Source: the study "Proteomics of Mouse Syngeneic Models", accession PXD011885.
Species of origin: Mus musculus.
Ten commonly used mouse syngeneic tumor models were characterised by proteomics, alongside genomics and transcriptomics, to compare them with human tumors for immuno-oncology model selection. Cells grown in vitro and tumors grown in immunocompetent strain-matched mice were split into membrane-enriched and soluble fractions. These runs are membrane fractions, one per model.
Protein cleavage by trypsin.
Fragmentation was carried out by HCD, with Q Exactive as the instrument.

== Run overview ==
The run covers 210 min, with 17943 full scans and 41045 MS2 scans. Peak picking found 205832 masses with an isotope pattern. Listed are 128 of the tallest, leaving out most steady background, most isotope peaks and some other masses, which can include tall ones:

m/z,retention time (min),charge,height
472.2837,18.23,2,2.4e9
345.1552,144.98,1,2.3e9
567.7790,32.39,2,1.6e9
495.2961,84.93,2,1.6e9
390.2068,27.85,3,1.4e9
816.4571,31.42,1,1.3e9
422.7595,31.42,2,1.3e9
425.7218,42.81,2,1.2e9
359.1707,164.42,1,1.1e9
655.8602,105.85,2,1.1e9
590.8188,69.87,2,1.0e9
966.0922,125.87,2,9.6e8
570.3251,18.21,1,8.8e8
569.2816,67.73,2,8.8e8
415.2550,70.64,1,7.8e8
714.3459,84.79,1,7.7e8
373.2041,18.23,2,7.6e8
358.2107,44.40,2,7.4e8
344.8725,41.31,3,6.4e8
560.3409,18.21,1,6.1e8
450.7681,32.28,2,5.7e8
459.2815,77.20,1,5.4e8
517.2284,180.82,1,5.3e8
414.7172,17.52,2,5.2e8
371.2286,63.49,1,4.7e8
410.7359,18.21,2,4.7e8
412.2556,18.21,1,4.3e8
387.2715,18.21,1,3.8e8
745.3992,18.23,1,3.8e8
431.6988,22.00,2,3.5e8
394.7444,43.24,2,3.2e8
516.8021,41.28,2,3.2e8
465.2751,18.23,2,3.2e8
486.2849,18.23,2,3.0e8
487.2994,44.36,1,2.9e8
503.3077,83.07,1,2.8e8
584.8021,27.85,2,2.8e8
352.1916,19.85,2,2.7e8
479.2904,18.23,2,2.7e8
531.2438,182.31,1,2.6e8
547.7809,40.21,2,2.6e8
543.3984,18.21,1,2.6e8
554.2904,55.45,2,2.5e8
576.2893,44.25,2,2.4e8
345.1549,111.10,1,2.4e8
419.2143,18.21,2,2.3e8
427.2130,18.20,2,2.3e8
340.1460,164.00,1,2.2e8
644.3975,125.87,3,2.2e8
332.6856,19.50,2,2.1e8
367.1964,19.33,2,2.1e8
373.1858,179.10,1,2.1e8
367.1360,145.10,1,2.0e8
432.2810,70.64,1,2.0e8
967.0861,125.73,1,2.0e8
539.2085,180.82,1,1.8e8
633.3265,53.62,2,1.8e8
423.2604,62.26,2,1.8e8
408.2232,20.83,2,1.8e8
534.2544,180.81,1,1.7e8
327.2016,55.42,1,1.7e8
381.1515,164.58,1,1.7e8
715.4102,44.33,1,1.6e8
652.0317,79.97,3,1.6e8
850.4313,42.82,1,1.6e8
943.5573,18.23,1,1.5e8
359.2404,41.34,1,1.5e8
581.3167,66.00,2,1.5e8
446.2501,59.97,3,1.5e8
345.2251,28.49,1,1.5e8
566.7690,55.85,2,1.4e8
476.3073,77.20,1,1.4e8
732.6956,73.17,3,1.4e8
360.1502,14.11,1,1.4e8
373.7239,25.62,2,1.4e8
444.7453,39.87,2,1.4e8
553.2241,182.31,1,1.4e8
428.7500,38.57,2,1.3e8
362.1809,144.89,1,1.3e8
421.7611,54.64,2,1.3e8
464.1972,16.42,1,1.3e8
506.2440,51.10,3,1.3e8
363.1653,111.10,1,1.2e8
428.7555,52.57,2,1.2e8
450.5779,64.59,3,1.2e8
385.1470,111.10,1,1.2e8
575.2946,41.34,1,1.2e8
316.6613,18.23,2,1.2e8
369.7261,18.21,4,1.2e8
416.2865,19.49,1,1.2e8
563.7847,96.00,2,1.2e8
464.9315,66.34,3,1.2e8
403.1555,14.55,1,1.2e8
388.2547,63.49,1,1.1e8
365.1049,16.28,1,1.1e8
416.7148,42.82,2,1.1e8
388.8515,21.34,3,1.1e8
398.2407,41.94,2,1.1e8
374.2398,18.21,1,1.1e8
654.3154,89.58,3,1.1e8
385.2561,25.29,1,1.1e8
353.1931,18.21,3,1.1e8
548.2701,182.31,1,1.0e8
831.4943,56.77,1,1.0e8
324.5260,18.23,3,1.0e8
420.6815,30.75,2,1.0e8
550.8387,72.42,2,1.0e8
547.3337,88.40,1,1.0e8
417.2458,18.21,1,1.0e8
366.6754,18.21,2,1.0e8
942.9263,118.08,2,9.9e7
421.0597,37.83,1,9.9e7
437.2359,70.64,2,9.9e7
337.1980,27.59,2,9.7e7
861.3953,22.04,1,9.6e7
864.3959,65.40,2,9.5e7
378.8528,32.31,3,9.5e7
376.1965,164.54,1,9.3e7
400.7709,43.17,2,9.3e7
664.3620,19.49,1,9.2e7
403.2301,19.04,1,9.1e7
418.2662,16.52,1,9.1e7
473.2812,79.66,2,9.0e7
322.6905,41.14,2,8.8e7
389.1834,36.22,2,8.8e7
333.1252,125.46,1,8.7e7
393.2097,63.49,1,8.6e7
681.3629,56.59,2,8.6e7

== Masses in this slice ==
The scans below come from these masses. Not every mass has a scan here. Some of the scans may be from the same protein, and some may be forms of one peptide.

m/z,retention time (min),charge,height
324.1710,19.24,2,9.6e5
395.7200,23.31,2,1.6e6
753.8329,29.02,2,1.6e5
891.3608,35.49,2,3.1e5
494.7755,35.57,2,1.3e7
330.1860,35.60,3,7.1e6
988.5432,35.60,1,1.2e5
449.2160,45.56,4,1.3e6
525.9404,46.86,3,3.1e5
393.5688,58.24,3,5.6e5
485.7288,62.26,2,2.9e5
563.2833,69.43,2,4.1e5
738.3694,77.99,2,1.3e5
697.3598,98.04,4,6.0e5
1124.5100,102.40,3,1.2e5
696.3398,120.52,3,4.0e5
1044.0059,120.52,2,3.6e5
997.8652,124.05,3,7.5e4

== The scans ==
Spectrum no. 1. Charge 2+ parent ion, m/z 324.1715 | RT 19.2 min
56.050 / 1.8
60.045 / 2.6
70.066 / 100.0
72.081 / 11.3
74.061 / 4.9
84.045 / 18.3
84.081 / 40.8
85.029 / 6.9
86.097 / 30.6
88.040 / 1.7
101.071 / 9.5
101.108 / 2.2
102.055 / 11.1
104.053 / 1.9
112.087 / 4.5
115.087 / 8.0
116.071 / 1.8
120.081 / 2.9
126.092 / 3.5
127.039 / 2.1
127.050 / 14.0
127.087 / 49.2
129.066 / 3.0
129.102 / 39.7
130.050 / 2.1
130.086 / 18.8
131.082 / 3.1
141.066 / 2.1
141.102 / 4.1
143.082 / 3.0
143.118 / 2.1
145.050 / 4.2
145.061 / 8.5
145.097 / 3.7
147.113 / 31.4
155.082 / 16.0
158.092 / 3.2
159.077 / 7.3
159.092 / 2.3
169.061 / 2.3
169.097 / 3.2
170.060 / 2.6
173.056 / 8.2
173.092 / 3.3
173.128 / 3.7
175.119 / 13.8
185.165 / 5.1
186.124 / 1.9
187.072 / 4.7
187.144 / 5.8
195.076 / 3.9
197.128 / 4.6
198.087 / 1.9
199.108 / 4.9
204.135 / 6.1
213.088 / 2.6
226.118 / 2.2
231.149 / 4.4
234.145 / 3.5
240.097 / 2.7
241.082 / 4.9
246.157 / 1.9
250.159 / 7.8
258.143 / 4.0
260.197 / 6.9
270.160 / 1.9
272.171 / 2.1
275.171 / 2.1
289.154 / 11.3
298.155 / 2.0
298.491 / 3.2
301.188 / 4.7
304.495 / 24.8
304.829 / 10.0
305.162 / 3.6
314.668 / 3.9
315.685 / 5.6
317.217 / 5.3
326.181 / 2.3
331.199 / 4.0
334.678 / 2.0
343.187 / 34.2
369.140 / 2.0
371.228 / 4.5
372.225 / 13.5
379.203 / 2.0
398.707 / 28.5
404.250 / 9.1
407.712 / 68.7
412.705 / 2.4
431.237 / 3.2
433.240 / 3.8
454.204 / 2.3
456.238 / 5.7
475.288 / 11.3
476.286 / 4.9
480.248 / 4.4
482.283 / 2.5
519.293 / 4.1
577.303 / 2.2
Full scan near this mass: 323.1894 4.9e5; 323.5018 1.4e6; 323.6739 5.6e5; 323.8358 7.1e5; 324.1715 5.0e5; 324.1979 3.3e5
Identified fragments: 60.045 is Imm-S, 84.081 is Imm-K-17, 86.097 is Imm-L/I, 88.040 is Imm-D, 101.108 is Imm-K, 129.102 is y1-18, 130.086 is y1-17, 145.061 is a2, 147.113 is y1, 173.056 is b2, 260.197 is y2, 317.217 is y3, 404.250 is y4, 475.288 is y5
Candidate: GDASGLK (90%)

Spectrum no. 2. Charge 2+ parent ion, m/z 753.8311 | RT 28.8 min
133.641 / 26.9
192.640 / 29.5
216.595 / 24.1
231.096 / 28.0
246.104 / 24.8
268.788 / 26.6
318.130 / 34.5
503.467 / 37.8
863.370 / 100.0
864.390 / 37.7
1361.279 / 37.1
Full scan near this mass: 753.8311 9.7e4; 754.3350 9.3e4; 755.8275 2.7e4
Identified fragments: 231.096 is b2, 318.130 is b3, 863.370 is y8
Candidate: TESPTQPSDTDKNS (60%)

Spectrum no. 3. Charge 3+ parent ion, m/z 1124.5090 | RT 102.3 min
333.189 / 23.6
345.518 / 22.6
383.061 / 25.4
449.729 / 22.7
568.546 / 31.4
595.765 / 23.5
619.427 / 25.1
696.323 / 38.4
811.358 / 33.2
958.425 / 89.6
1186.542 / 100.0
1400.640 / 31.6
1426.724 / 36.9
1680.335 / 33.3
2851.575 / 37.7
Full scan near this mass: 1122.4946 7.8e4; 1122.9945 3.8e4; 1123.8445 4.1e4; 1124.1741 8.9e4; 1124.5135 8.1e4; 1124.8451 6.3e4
Identified fragments: 333.189 is y3, 696.323 is y6, 811.358 is y7, 958.425 is y8, 1186.542 is y10, 1400.640 is y12
Candidate: ASTLNASTLHPDSSSAGGGEEDVEVFDSFEGTR selected as M+2 (60%)

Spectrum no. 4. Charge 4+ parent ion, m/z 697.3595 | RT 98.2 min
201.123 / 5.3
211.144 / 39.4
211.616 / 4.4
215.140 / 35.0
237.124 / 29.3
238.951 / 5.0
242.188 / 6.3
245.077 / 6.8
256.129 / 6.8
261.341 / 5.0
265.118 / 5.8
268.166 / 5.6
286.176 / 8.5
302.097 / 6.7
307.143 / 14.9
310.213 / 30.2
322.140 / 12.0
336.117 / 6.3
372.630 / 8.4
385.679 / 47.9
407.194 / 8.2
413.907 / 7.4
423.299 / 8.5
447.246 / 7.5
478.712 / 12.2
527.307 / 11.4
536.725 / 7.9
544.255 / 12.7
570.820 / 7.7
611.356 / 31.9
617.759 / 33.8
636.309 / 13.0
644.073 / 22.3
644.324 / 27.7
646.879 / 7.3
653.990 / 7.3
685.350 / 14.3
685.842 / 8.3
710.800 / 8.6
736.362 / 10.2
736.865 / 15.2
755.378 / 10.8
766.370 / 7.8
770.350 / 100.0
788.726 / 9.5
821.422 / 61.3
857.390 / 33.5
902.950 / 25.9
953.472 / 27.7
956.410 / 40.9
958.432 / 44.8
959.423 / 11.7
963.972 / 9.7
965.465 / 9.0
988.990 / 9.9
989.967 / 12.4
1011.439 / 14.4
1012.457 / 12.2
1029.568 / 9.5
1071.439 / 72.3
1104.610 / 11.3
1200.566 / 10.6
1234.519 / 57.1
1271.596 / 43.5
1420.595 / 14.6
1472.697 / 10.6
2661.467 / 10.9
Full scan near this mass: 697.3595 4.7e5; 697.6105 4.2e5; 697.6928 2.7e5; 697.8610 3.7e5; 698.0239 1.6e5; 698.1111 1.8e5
Identified fragments: 215.140 is b2, 268.166 is int. VSV-18, 286.176 is int. VSV, 302.097 is int. N(deam)GE, 310.213 is int. PLV, 336.117 is int. YN(deam)G, 385.679 is y6(2+), 407.194 is y3, 423.299 is int. PLVL, 478.712 is y8(2+), 544.255 is y4, 617.759 is y10(2+), 710.800 is y12(2+), 770.350 is y6, 956.410 is y8, 1011.439 is y18(2+), 1071.439 is y9, 1234.519 is y10, 1420.595 is y12
Candidate: LTPLVLKPFGNSVSVYN(deam)GEPEHMEK (90%)

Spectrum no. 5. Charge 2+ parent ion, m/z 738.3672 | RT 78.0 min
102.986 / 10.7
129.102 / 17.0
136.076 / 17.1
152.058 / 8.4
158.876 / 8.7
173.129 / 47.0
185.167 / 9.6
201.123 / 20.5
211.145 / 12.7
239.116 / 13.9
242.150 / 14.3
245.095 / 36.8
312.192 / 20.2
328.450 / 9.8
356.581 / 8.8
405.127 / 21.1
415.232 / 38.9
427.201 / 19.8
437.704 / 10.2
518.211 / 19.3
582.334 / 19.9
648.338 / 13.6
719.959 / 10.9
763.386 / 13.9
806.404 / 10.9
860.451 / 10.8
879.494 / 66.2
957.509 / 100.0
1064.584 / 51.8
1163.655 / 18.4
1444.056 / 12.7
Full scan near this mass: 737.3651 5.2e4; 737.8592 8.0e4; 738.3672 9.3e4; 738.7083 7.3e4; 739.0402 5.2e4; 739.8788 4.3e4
Identified fragments: 129.102 is y1-18, 136.076 is Imm-Y, 245.095 is b2, 405.127 is b3, 518.211 is b4, 648.338 is y6-18, 860.451 is y8, 957.509 is y9
Candidate: PM(ox)C(cam)IPPPYADLGK selected as M+1 (75%)
Probably co-isolated: TPIVGQPSIPGGPVR, 2+, precursor 737.93. Ions: 312.192 is b3, 582.334 is y6, 1064.584 is y11, 1163.655 is y12

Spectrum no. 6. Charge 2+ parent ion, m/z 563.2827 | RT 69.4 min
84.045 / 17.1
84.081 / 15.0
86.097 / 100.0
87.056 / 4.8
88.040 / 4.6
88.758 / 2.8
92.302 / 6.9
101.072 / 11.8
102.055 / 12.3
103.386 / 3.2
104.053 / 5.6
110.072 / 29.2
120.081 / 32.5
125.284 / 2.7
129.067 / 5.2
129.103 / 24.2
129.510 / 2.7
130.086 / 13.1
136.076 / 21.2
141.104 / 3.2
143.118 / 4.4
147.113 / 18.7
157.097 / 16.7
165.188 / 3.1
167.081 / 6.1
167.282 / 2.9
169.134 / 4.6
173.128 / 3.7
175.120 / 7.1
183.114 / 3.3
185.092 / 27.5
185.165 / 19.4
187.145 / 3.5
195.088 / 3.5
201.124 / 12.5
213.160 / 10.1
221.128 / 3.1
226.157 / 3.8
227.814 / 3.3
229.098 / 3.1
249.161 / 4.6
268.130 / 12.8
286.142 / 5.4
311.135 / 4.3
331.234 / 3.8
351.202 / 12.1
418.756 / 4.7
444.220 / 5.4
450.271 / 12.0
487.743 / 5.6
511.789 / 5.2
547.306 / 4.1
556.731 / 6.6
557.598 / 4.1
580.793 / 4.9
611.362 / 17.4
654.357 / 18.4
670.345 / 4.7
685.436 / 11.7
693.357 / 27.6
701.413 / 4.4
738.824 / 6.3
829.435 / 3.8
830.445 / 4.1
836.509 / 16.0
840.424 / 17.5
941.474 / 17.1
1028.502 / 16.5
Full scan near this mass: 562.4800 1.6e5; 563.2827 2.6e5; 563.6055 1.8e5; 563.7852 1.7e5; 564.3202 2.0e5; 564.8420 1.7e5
Identified fragments: 84.045 is Imm-E-18, 84.081 is Imm-K-17, 102.055 is Imm-E, 120.081 is Imm-F, 129.103 is y1-18, 130.086 is y1-17, 147.113 is y1, 157.097 is a2, 167.081 is b2-18, 185.092 is b2, 268.130 is b3-18, 286.142 is b3, 351.202 is y3, 450.271 is y4, 693.357 is y7, 840.424 is y8, 941.474 is y9, 1028.502 is y10
Candidate: PSTFGGEVGFK (99%)

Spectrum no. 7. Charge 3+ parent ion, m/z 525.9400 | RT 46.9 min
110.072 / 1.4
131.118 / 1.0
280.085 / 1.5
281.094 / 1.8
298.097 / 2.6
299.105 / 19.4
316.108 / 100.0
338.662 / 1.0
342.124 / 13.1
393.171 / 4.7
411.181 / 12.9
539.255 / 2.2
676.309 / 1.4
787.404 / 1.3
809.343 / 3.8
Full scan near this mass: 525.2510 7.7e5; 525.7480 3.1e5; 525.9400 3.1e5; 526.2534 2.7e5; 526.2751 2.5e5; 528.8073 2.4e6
Identified fragments: 110.072 is Imm-H, 338.662 is y5(2+), 539.255 is y4, 676.309 is y5, 787.404 is b6
Candidate: LRPEYQLHSYNR (90%)

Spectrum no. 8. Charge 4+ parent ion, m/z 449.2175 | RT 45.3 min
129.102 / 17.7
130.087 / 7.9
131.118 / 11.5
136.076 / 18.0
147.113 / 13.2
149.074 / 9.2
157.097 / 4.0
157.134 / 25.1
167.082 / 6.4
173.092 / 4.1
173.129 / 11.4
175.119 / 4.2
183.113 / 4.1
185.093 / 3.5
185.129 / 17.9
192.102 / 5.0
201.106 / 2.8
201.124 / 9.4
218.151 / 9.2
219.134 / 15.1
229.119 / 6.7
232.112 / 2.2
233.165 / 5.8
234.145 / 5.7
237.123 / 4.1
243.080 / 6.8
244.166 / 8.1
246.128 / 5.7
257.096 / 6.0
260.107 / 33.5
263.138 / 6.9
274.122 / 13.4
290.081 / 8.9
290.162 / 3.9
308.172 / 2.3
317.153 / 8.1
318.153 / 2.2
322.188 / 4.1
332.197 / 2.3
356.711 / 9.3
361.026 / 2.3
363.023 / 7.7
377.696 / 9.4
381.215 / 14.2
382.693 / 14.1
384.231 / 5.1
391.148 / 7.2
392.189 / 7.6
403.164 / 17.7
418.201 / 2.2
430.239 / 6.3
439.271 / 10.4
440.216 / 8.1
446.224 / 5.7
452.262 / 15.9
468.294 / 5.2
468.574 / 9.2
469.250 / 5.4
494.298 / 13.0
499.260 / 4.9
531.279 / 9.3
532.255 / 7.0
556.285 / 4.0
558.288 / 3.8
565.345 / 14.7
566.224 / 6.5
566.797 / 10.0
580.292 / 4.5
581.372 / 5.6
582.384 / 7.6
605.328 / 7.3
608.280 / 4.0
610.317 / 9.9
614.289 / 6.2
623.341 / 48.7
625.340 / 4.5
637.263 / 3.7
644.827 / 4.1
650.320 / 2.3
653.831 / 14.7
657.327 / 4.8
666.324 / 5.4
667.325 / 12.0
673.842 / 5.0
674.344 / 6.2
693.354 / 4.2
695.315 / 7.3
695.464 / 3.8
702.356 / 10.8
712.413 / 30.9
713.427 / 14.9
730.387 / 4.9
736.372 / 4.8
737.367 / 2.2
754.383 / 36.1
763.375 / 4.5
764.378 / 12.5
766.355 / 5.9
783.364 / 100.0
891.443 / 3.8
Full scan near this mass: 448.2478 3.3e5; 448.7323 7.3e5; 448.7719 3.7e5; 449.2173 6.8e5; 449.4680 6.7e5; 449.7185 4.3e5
Identified fragments: 129.102 is y1-18, 130.087 is y1-17, 147.113 is y1, 173.092 is y3-17(2+), 232.112 is a2, 234.145 is y2, 243.080 is b2-17, 260.107 is b2, 308.172 is int. GLH, 377.696 is y7(2+), 391.148 is b3, 403.164 is int. MPSS, 446.224 is y8(2+), 468.574 is y14(3+), 499.260 is y4, 531.279 is y10(2+), 556.285 is y5, 558.288 is y11-17(2+), 566.797 is y11(2+), 608.280 is int. PTGHQS, 610.317 is y12(2+), 644.827 is y13-18(2+), 653.831 is y13(2+), 657.327 is y6, 693.354 is y14-18(2+), 702.356 is y14(2+), 736.372 is y7-18, 754.383 is y7, 891.443 is y8
Candidate: MQMPSSAGLHPTGHQSK (99%)

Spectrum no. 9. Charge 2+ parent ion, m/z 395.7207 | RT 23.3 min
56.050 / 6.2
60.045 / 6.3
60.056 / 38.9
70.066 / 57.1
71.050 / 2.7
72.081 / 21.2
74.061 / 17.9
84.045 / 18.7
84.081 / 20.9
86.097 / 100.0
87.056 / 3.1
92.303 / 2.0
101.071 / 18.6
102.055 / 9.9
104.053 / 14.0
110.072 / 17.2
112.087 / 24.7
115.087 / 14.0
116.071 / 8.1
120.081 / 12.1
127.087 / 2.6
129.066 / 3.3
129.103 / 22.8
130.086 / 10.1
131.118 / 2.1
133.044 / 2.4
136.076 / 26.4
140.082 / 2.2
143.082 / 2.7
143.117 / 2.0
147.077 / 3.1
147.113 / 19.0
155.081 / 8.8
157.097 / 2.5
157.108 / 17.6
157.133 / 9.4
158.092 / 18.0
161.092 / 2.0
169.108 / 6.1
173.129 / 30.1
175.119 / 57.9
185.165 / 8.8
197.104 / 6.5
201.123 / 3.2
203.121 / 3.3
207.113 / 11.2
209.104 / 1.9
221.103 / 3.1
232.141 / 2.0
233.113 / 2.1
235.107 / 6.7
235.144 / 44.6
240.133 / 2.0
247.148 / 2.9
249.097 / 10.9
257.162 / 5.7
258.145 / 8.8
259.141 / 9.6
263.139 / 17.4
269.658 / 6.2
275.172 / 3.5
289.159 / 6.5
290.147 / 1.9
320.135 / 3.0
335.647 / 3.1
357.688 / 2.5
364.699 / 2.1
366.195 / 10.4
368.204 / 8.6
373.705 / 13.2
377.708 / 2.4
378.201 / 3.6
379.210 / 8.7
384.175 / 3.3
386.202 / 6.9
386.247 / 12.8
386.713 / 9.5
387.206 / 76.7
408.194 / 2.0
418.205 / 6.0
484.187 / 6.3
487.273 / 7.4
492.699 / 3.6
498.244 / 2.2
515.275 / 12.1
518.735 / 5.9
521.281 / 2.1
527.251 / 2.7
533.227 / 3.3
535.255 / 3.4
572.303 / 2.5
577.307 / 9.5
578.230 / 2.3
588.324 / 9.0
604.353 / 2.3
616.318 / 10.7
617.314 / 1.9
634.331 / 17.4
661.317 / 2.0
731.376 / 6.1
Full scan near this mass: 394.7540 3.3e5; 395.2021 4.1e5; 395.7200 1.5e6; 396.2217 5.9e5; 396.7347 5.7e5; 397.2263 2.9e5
Identified fragments: 70.066 is Imm-P, 74.061 is Imm-T, 112.087 is Imm-R-17, 120.081 is Imm-F, 157.108 is y1-18, 158.092 is y1-17, 175.119 is y1, 197.104 is b2-17, 258.145 is b5(2+), 259.141 is y2-17, 289.159 is y5(2+), 368.204 is b4, 386.713 is precursor-18(2+), 387.206 is precursor-17(2+), 498.244 is b5-17, 515.275 is b5, 577.307 is y5, 588.324 is a6, 616.318 is b6, 617.314 is y6-17, 634.331 is y6
Candidate: RGPGFTR (90%)

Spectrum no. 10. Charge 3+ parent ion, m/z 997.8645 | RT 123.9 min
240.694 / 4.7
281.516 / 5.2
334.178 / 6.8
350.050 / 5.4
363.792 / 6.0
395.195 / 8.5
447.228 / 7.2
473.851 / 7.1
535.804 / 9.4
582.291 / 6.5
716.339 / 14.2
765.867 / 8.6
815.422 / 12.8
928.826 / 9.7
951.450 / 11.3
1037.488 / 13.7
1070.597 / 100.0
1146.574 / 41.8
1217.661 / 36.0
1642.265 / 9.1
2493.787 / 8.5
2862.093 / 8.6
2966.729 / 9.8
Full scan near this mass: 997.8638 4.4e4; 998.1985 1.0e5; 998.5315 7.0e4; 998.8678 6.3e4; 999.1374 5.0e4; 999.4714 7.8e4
Identified fragments: 447.228 is y5, 535.804 is y12(2+), 716.339 is b13-18(2+), 765.867 is b14-18(2+), 1037.488 is b9, 1070.597 is y12, 1217.661 is y13
Candidate: NVLC(cam)VEHGQPVESVLLFPSGGLLVSAGGR (60%)

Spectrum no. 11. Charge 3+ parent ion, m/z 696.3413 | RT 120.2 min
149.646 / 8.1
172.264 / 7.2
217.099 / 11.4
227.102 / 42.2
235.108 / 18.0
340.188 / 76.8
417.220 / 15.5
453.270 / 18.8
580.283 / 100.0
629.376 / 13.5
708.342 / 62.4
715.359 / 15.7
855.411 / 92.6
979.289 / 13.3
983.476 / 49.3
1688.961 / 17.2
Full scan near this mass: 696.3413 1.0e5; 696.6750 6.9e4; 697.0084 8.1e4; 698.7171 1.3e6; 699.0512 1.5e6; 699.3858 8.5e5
Identified fragments: 227.102 is int. PE, 235.108 is a2, 340.188 is int. PEL, 417.220 is y3, 453.270 is int. PELL, 580.283 is y4, 708.342 is y5, 715.359 is b6, 855.411 is y6, 983.476 is y7
Candidate: FDPELLFNQQFQYQNR (90%)

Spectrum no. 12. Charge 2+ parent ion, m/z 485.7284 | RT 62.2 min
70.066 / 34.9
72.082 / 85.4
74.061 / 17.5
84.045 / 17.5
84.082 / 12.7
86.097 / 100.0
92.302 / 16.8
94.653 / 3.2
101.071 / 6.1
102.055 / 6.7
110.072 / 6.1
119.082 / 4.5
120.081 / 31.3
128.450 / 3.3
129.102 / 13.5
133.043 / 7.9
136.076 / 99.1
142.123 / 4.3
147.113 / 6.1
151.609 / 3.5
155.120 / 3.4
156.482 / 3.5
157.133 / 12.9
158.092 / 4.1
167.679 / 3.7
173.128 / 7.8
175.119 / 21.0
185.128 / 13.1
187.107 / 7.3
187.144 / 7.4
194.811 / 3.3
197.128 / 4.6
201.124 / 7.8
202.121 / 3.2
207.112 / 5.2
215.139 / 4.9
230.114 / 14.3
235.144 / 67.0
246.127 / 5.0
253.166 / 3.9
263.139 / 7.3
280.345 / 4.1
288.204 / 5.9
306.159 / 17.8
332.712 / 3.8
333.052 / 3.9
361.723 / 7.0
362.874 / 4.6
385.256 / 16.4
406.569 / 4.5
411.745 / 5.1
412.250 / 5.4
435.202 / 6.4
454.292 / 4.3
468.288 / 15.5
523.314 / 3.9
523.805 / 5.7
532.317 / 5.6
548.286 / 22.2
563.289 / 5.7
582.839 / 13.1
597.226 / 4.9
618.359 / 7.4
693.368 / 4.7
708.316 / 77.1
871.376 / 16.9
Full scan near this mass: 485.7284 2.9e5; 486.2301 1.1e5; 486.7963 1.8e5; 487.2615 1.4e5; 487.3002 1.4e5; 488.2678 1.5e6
Identified fragments: 72.082 is Imm-V, 84.045 is Imm-E-18, 86.097 is Imm-L/I, 102.055 is Imm-E, 133.043 is Imm-C(cam), 136.076 is Imm-Y, 158.092 is y1-17, 175.119 is y1, 235.144 is a2, 263.139 is b2, 306.159 is y2, 435.202 is y3, 548.286 is y4, 708.316 is y5, 871.376 is y6
Candidate: VYC(cam)LEMR (99%)

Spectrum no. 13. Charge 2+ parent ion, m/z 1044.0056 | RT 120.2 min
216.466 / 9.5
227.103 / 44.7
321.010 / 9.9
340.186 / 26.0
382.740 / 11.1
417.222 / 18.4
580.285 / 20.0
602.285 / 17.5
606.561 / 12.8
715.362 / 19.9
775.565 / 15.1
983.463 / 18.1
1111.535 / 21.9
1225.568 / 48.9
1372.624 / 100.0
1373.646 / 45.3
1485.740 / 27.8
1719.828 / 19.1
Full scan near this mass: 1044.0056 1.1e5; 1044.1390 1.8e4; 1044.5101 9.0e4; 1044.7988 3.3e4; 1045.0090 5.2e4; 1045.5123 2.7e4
The same neutral mass as scan 11, at another charge and at about the same time. The peaks in common include that scan's b6, y3, y4 and y7.
Identified fragments: 227.103 is int. PE, 340.186 is int. PEL, 417.222 is y3, 580.285 is y4, 602.285 is b5, 715.362 is b6, 983.463 is y7, 1111.535 is y8, 1225.568 is y9, 1372.624 is y10, 1485.740 is y11
Candidate: FDPELLFNQQFQYQNR (90%)

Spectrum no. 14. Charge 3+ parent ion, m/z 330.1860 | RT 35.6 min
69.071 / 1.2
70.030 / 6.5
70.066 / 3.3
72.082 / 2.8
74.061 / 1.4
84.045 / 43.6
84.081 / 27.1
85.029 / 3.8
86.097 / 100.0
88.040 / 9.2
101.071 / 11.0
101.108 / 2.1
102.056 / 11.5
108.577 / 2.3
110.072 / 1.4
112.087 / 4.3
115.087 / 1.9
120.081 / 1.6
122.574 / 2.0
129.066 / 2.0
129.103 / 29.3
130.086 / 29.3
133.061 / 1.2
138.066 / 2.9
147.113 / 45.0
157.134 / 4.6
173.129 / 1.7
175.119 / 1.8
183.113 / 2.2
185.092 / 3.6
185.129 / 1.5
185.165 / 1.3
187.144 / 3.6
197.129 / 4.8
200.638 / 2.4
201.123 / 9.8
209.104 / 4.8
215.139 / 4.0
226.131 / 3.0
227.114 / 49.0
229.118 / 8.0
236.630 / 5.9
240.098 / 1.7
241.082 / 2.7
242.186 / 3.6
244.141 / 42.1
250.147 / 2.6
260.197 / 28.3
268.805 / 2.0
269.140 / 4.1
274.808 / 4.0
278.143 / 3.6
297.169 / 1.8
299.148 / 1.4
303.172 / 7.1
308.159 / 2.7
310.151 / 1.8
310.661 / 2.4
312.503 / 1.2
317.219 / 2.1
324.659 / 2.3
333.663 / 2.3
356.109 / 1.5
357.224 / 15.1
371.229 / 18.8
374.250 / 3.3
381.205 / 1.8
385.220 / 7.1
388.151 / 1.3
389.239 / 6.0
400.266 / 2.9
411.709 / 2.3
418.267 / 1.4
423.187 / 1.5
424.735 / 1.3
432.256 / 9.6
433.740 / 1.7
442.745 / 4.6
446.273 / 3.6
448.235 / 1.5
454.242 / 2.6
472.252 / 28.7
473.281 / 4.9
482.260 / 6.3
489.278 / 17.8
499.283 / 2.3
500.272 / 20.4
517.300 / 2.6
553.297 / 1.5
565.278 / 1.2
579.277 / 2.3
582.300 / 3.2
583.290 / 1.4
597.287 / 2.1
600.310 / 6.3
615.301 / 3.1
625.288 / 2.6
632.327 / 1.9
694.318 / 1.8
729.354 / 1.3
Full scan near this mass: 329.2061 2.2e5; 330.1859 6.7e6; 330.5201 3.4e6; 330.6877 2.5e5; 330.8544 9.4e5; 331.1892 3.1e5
Identified fragments: 74.061 is y1(2+), 84.045 is Imm-E-18, 84.081 is Imm-K-17, 86.097 is Imm-L/I, 88.040 is Imm-D, 101.071 is Imm-Q, 101.108 is Imm-K, 102.056 is Imm-E, 112.087 is Imm-R-17, 122.574 is b2(2+), 129.103 is y1-18, 130.086 is y1-17, 147.113 is y1, 201.123 is int. LD-28, 226.131 is b2-18, 227.114 is b2-17, 229.118 is int. LD, 236.630 is b4(2+), 242.186 is y2-18, 244.141 is b2, 250.147 is y4-18(2+), 260.197 is y2, 357.224 is b3, 371.229 is y3-18, 385.220 is int. RLD, 389.239 is y3, 442.745 is y7-17(2+), 454.242 is b4-18, 472.252 is b4, 499.283 is y4-18, 500.272 is y4-17, 517.300 is y4, 582.300 is b5-18, 583.290 is b5-17, 600.310 is b5, 615.301 is y5-17, 632.327 is y5, 729.354 is b6
Candidate: SRLDQELK (99%)

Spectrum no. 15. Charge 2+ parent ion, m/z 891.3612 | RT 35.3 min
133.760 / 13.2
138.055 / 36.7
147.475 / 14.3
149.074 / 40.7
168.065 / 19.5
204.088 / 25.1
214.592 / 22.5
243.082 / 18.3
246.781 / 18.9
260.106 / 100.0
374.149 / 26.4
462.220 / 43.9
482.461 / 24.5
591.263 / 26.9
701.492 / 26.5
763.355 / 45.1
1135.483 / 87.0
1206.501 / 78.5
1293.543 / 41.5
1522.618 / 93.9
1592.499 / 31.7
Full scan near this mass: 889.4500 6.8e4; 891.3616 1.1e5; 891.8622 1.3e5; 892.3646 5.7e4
Identified fragments: 243.082 is b2-17, 260.106 is b2, 374.149 is b3, 462.220 is y4, 591.263 is y5, 763.355 is y7, 1135.483 is y10, 1206.501 is y11, 1293.543 is y12, 1522.618 is y14
Candidate: MQNDSAENETAEGEEK (99%)

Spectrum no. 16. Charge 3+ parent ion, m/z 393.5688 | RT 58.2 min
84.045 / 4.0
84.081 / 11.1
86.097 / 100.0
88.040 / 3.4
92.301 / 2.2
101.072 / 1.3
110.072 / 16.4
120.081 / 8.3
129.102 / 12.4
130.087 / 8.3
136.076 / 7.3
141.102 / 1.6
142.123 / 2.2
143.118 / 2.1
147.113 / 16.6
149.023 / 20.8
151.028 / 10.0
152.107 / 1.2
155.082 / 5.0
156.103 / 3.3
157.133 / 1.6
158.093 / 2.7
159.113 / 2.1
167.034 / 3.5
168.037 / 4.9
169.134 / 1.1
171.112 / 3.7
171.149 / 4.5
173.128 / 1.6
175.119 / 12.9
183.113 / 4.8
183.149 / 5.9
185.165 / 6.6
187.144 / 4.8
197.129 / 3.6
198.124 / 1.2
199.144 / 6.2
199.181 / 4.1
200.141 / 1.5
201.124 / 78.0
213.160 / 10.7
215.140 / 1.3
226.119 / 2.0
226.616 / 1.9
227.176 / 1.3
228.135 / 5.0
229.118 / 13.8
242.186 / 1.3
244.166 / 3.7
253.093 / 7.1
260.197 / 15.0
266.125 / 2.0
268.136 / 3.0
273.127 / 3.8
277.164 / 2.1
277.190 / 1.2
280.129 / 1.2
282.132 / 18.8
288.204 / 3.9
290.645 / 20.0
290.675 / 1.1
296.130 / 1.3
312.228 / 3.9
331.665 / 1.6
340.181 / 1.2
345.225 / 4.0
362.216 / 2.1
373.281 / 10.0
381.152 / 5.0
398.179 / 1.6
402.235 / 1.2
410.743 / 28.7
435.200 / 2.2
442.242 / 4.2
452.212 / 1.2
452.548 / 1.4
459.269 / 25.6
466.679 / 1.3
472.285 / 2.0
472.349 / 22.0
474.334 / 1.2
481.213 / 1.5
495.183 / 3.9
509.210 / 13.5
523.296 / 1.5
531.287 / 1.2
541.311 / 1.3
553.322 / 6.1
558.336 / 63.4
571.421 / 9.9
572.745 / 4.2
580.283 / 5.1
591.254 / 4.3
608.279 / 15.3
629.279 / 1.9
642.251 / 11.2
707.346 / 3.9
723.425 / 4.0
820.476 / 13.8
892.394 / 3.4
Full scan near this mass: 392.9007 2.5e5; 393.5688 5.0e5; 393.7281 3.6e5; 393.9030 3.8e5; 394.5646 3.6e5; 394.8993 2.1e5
Identified fragments: 84.045 is Imm-Q-17, 84.081 is Imm-K-17, 86.097 is Imm-L/I, 88.040 is Imm-D, 101.072 is a2, 110.072 is Imm-H, 129.102 is y1-18, 130.087 is y1-17, 147.113 is y1, 187.144 is y3(2+), 242.186 is y2-18, 260.197 is y2, 266.125 is b3, 296.130 is b6-17(2+), 312.228 is int. VVL, 373.281 is y3, 381.152 is b4, 472.349 is y4, 481.213 is a5, 509.210 is b5, 571.421 is y5, 580.283 is a6, 591.254 is b6-17, 608.279 is b6, 707.346 is b7
Candidate: AGHDQVVVLLK (99%)

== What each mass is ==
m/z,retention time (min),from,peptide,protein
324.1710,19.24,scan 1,GDASGLK,Tomm70
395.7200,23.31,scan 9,RGPGFTR,Ptgs2
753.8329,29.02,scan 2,TESPTQPSDTDKNS (uncertain),"Utp15, if the peptide is right"
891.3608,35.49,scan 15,MQNDSAENETAEGEEK,Cald1
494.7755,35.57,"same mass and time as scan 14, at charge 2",SRLDQELK,Rps9
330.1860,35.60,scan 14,SRLDQELK,Rps9
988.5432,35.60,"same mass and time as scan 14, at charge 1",SRLDQELK,Rps9
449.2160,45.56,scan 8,MQMPSSAGLHPTGHQSK,Rrs1
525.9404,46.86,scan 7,LRPEYQLHSYNR,Fastkd5
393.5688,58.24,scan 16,AGHDQVVVLLK,Cybc1
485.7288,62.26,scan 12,VYC(cam)LEMR,Mfn2
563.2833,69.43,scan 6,PSTFGGEVGFK,Ptgs2
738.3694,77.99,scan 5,PM(ox)C(cam)IPPPYADLGK selected as M+1 (uncertain),"Vdac2, if the peptide is right"
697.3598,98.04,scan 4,LTPLVLKPFGNSVSVYN(deam)GEPEHMEK,Lbr
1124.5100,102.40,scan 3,ASTLNASTLHPDSSSAGGGEEDVEVFDSFEGTR selected as M+2 (uncertain),"Fastkd5, if the peptide is right"
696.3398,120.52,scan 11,FDPELLFNQQFQYQNR,Ptgs2
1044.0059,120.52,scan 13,FDPELLFNQQFQYQNR,Ptgs2
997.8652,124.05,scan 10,NVLC(cam)VEHGQPVESVLLFPSGGLLVSAGGR (uncertain),"Utp15, if the peptide is right"

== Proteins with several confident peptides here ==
- Scans 6, 9, 11 and 13: 3 peptides of Prostaglandin G/H synthase 2 (Ptgs2, Q05769). These scans cover residues 202-208, 347-362 and 533-543 of its 604 residues.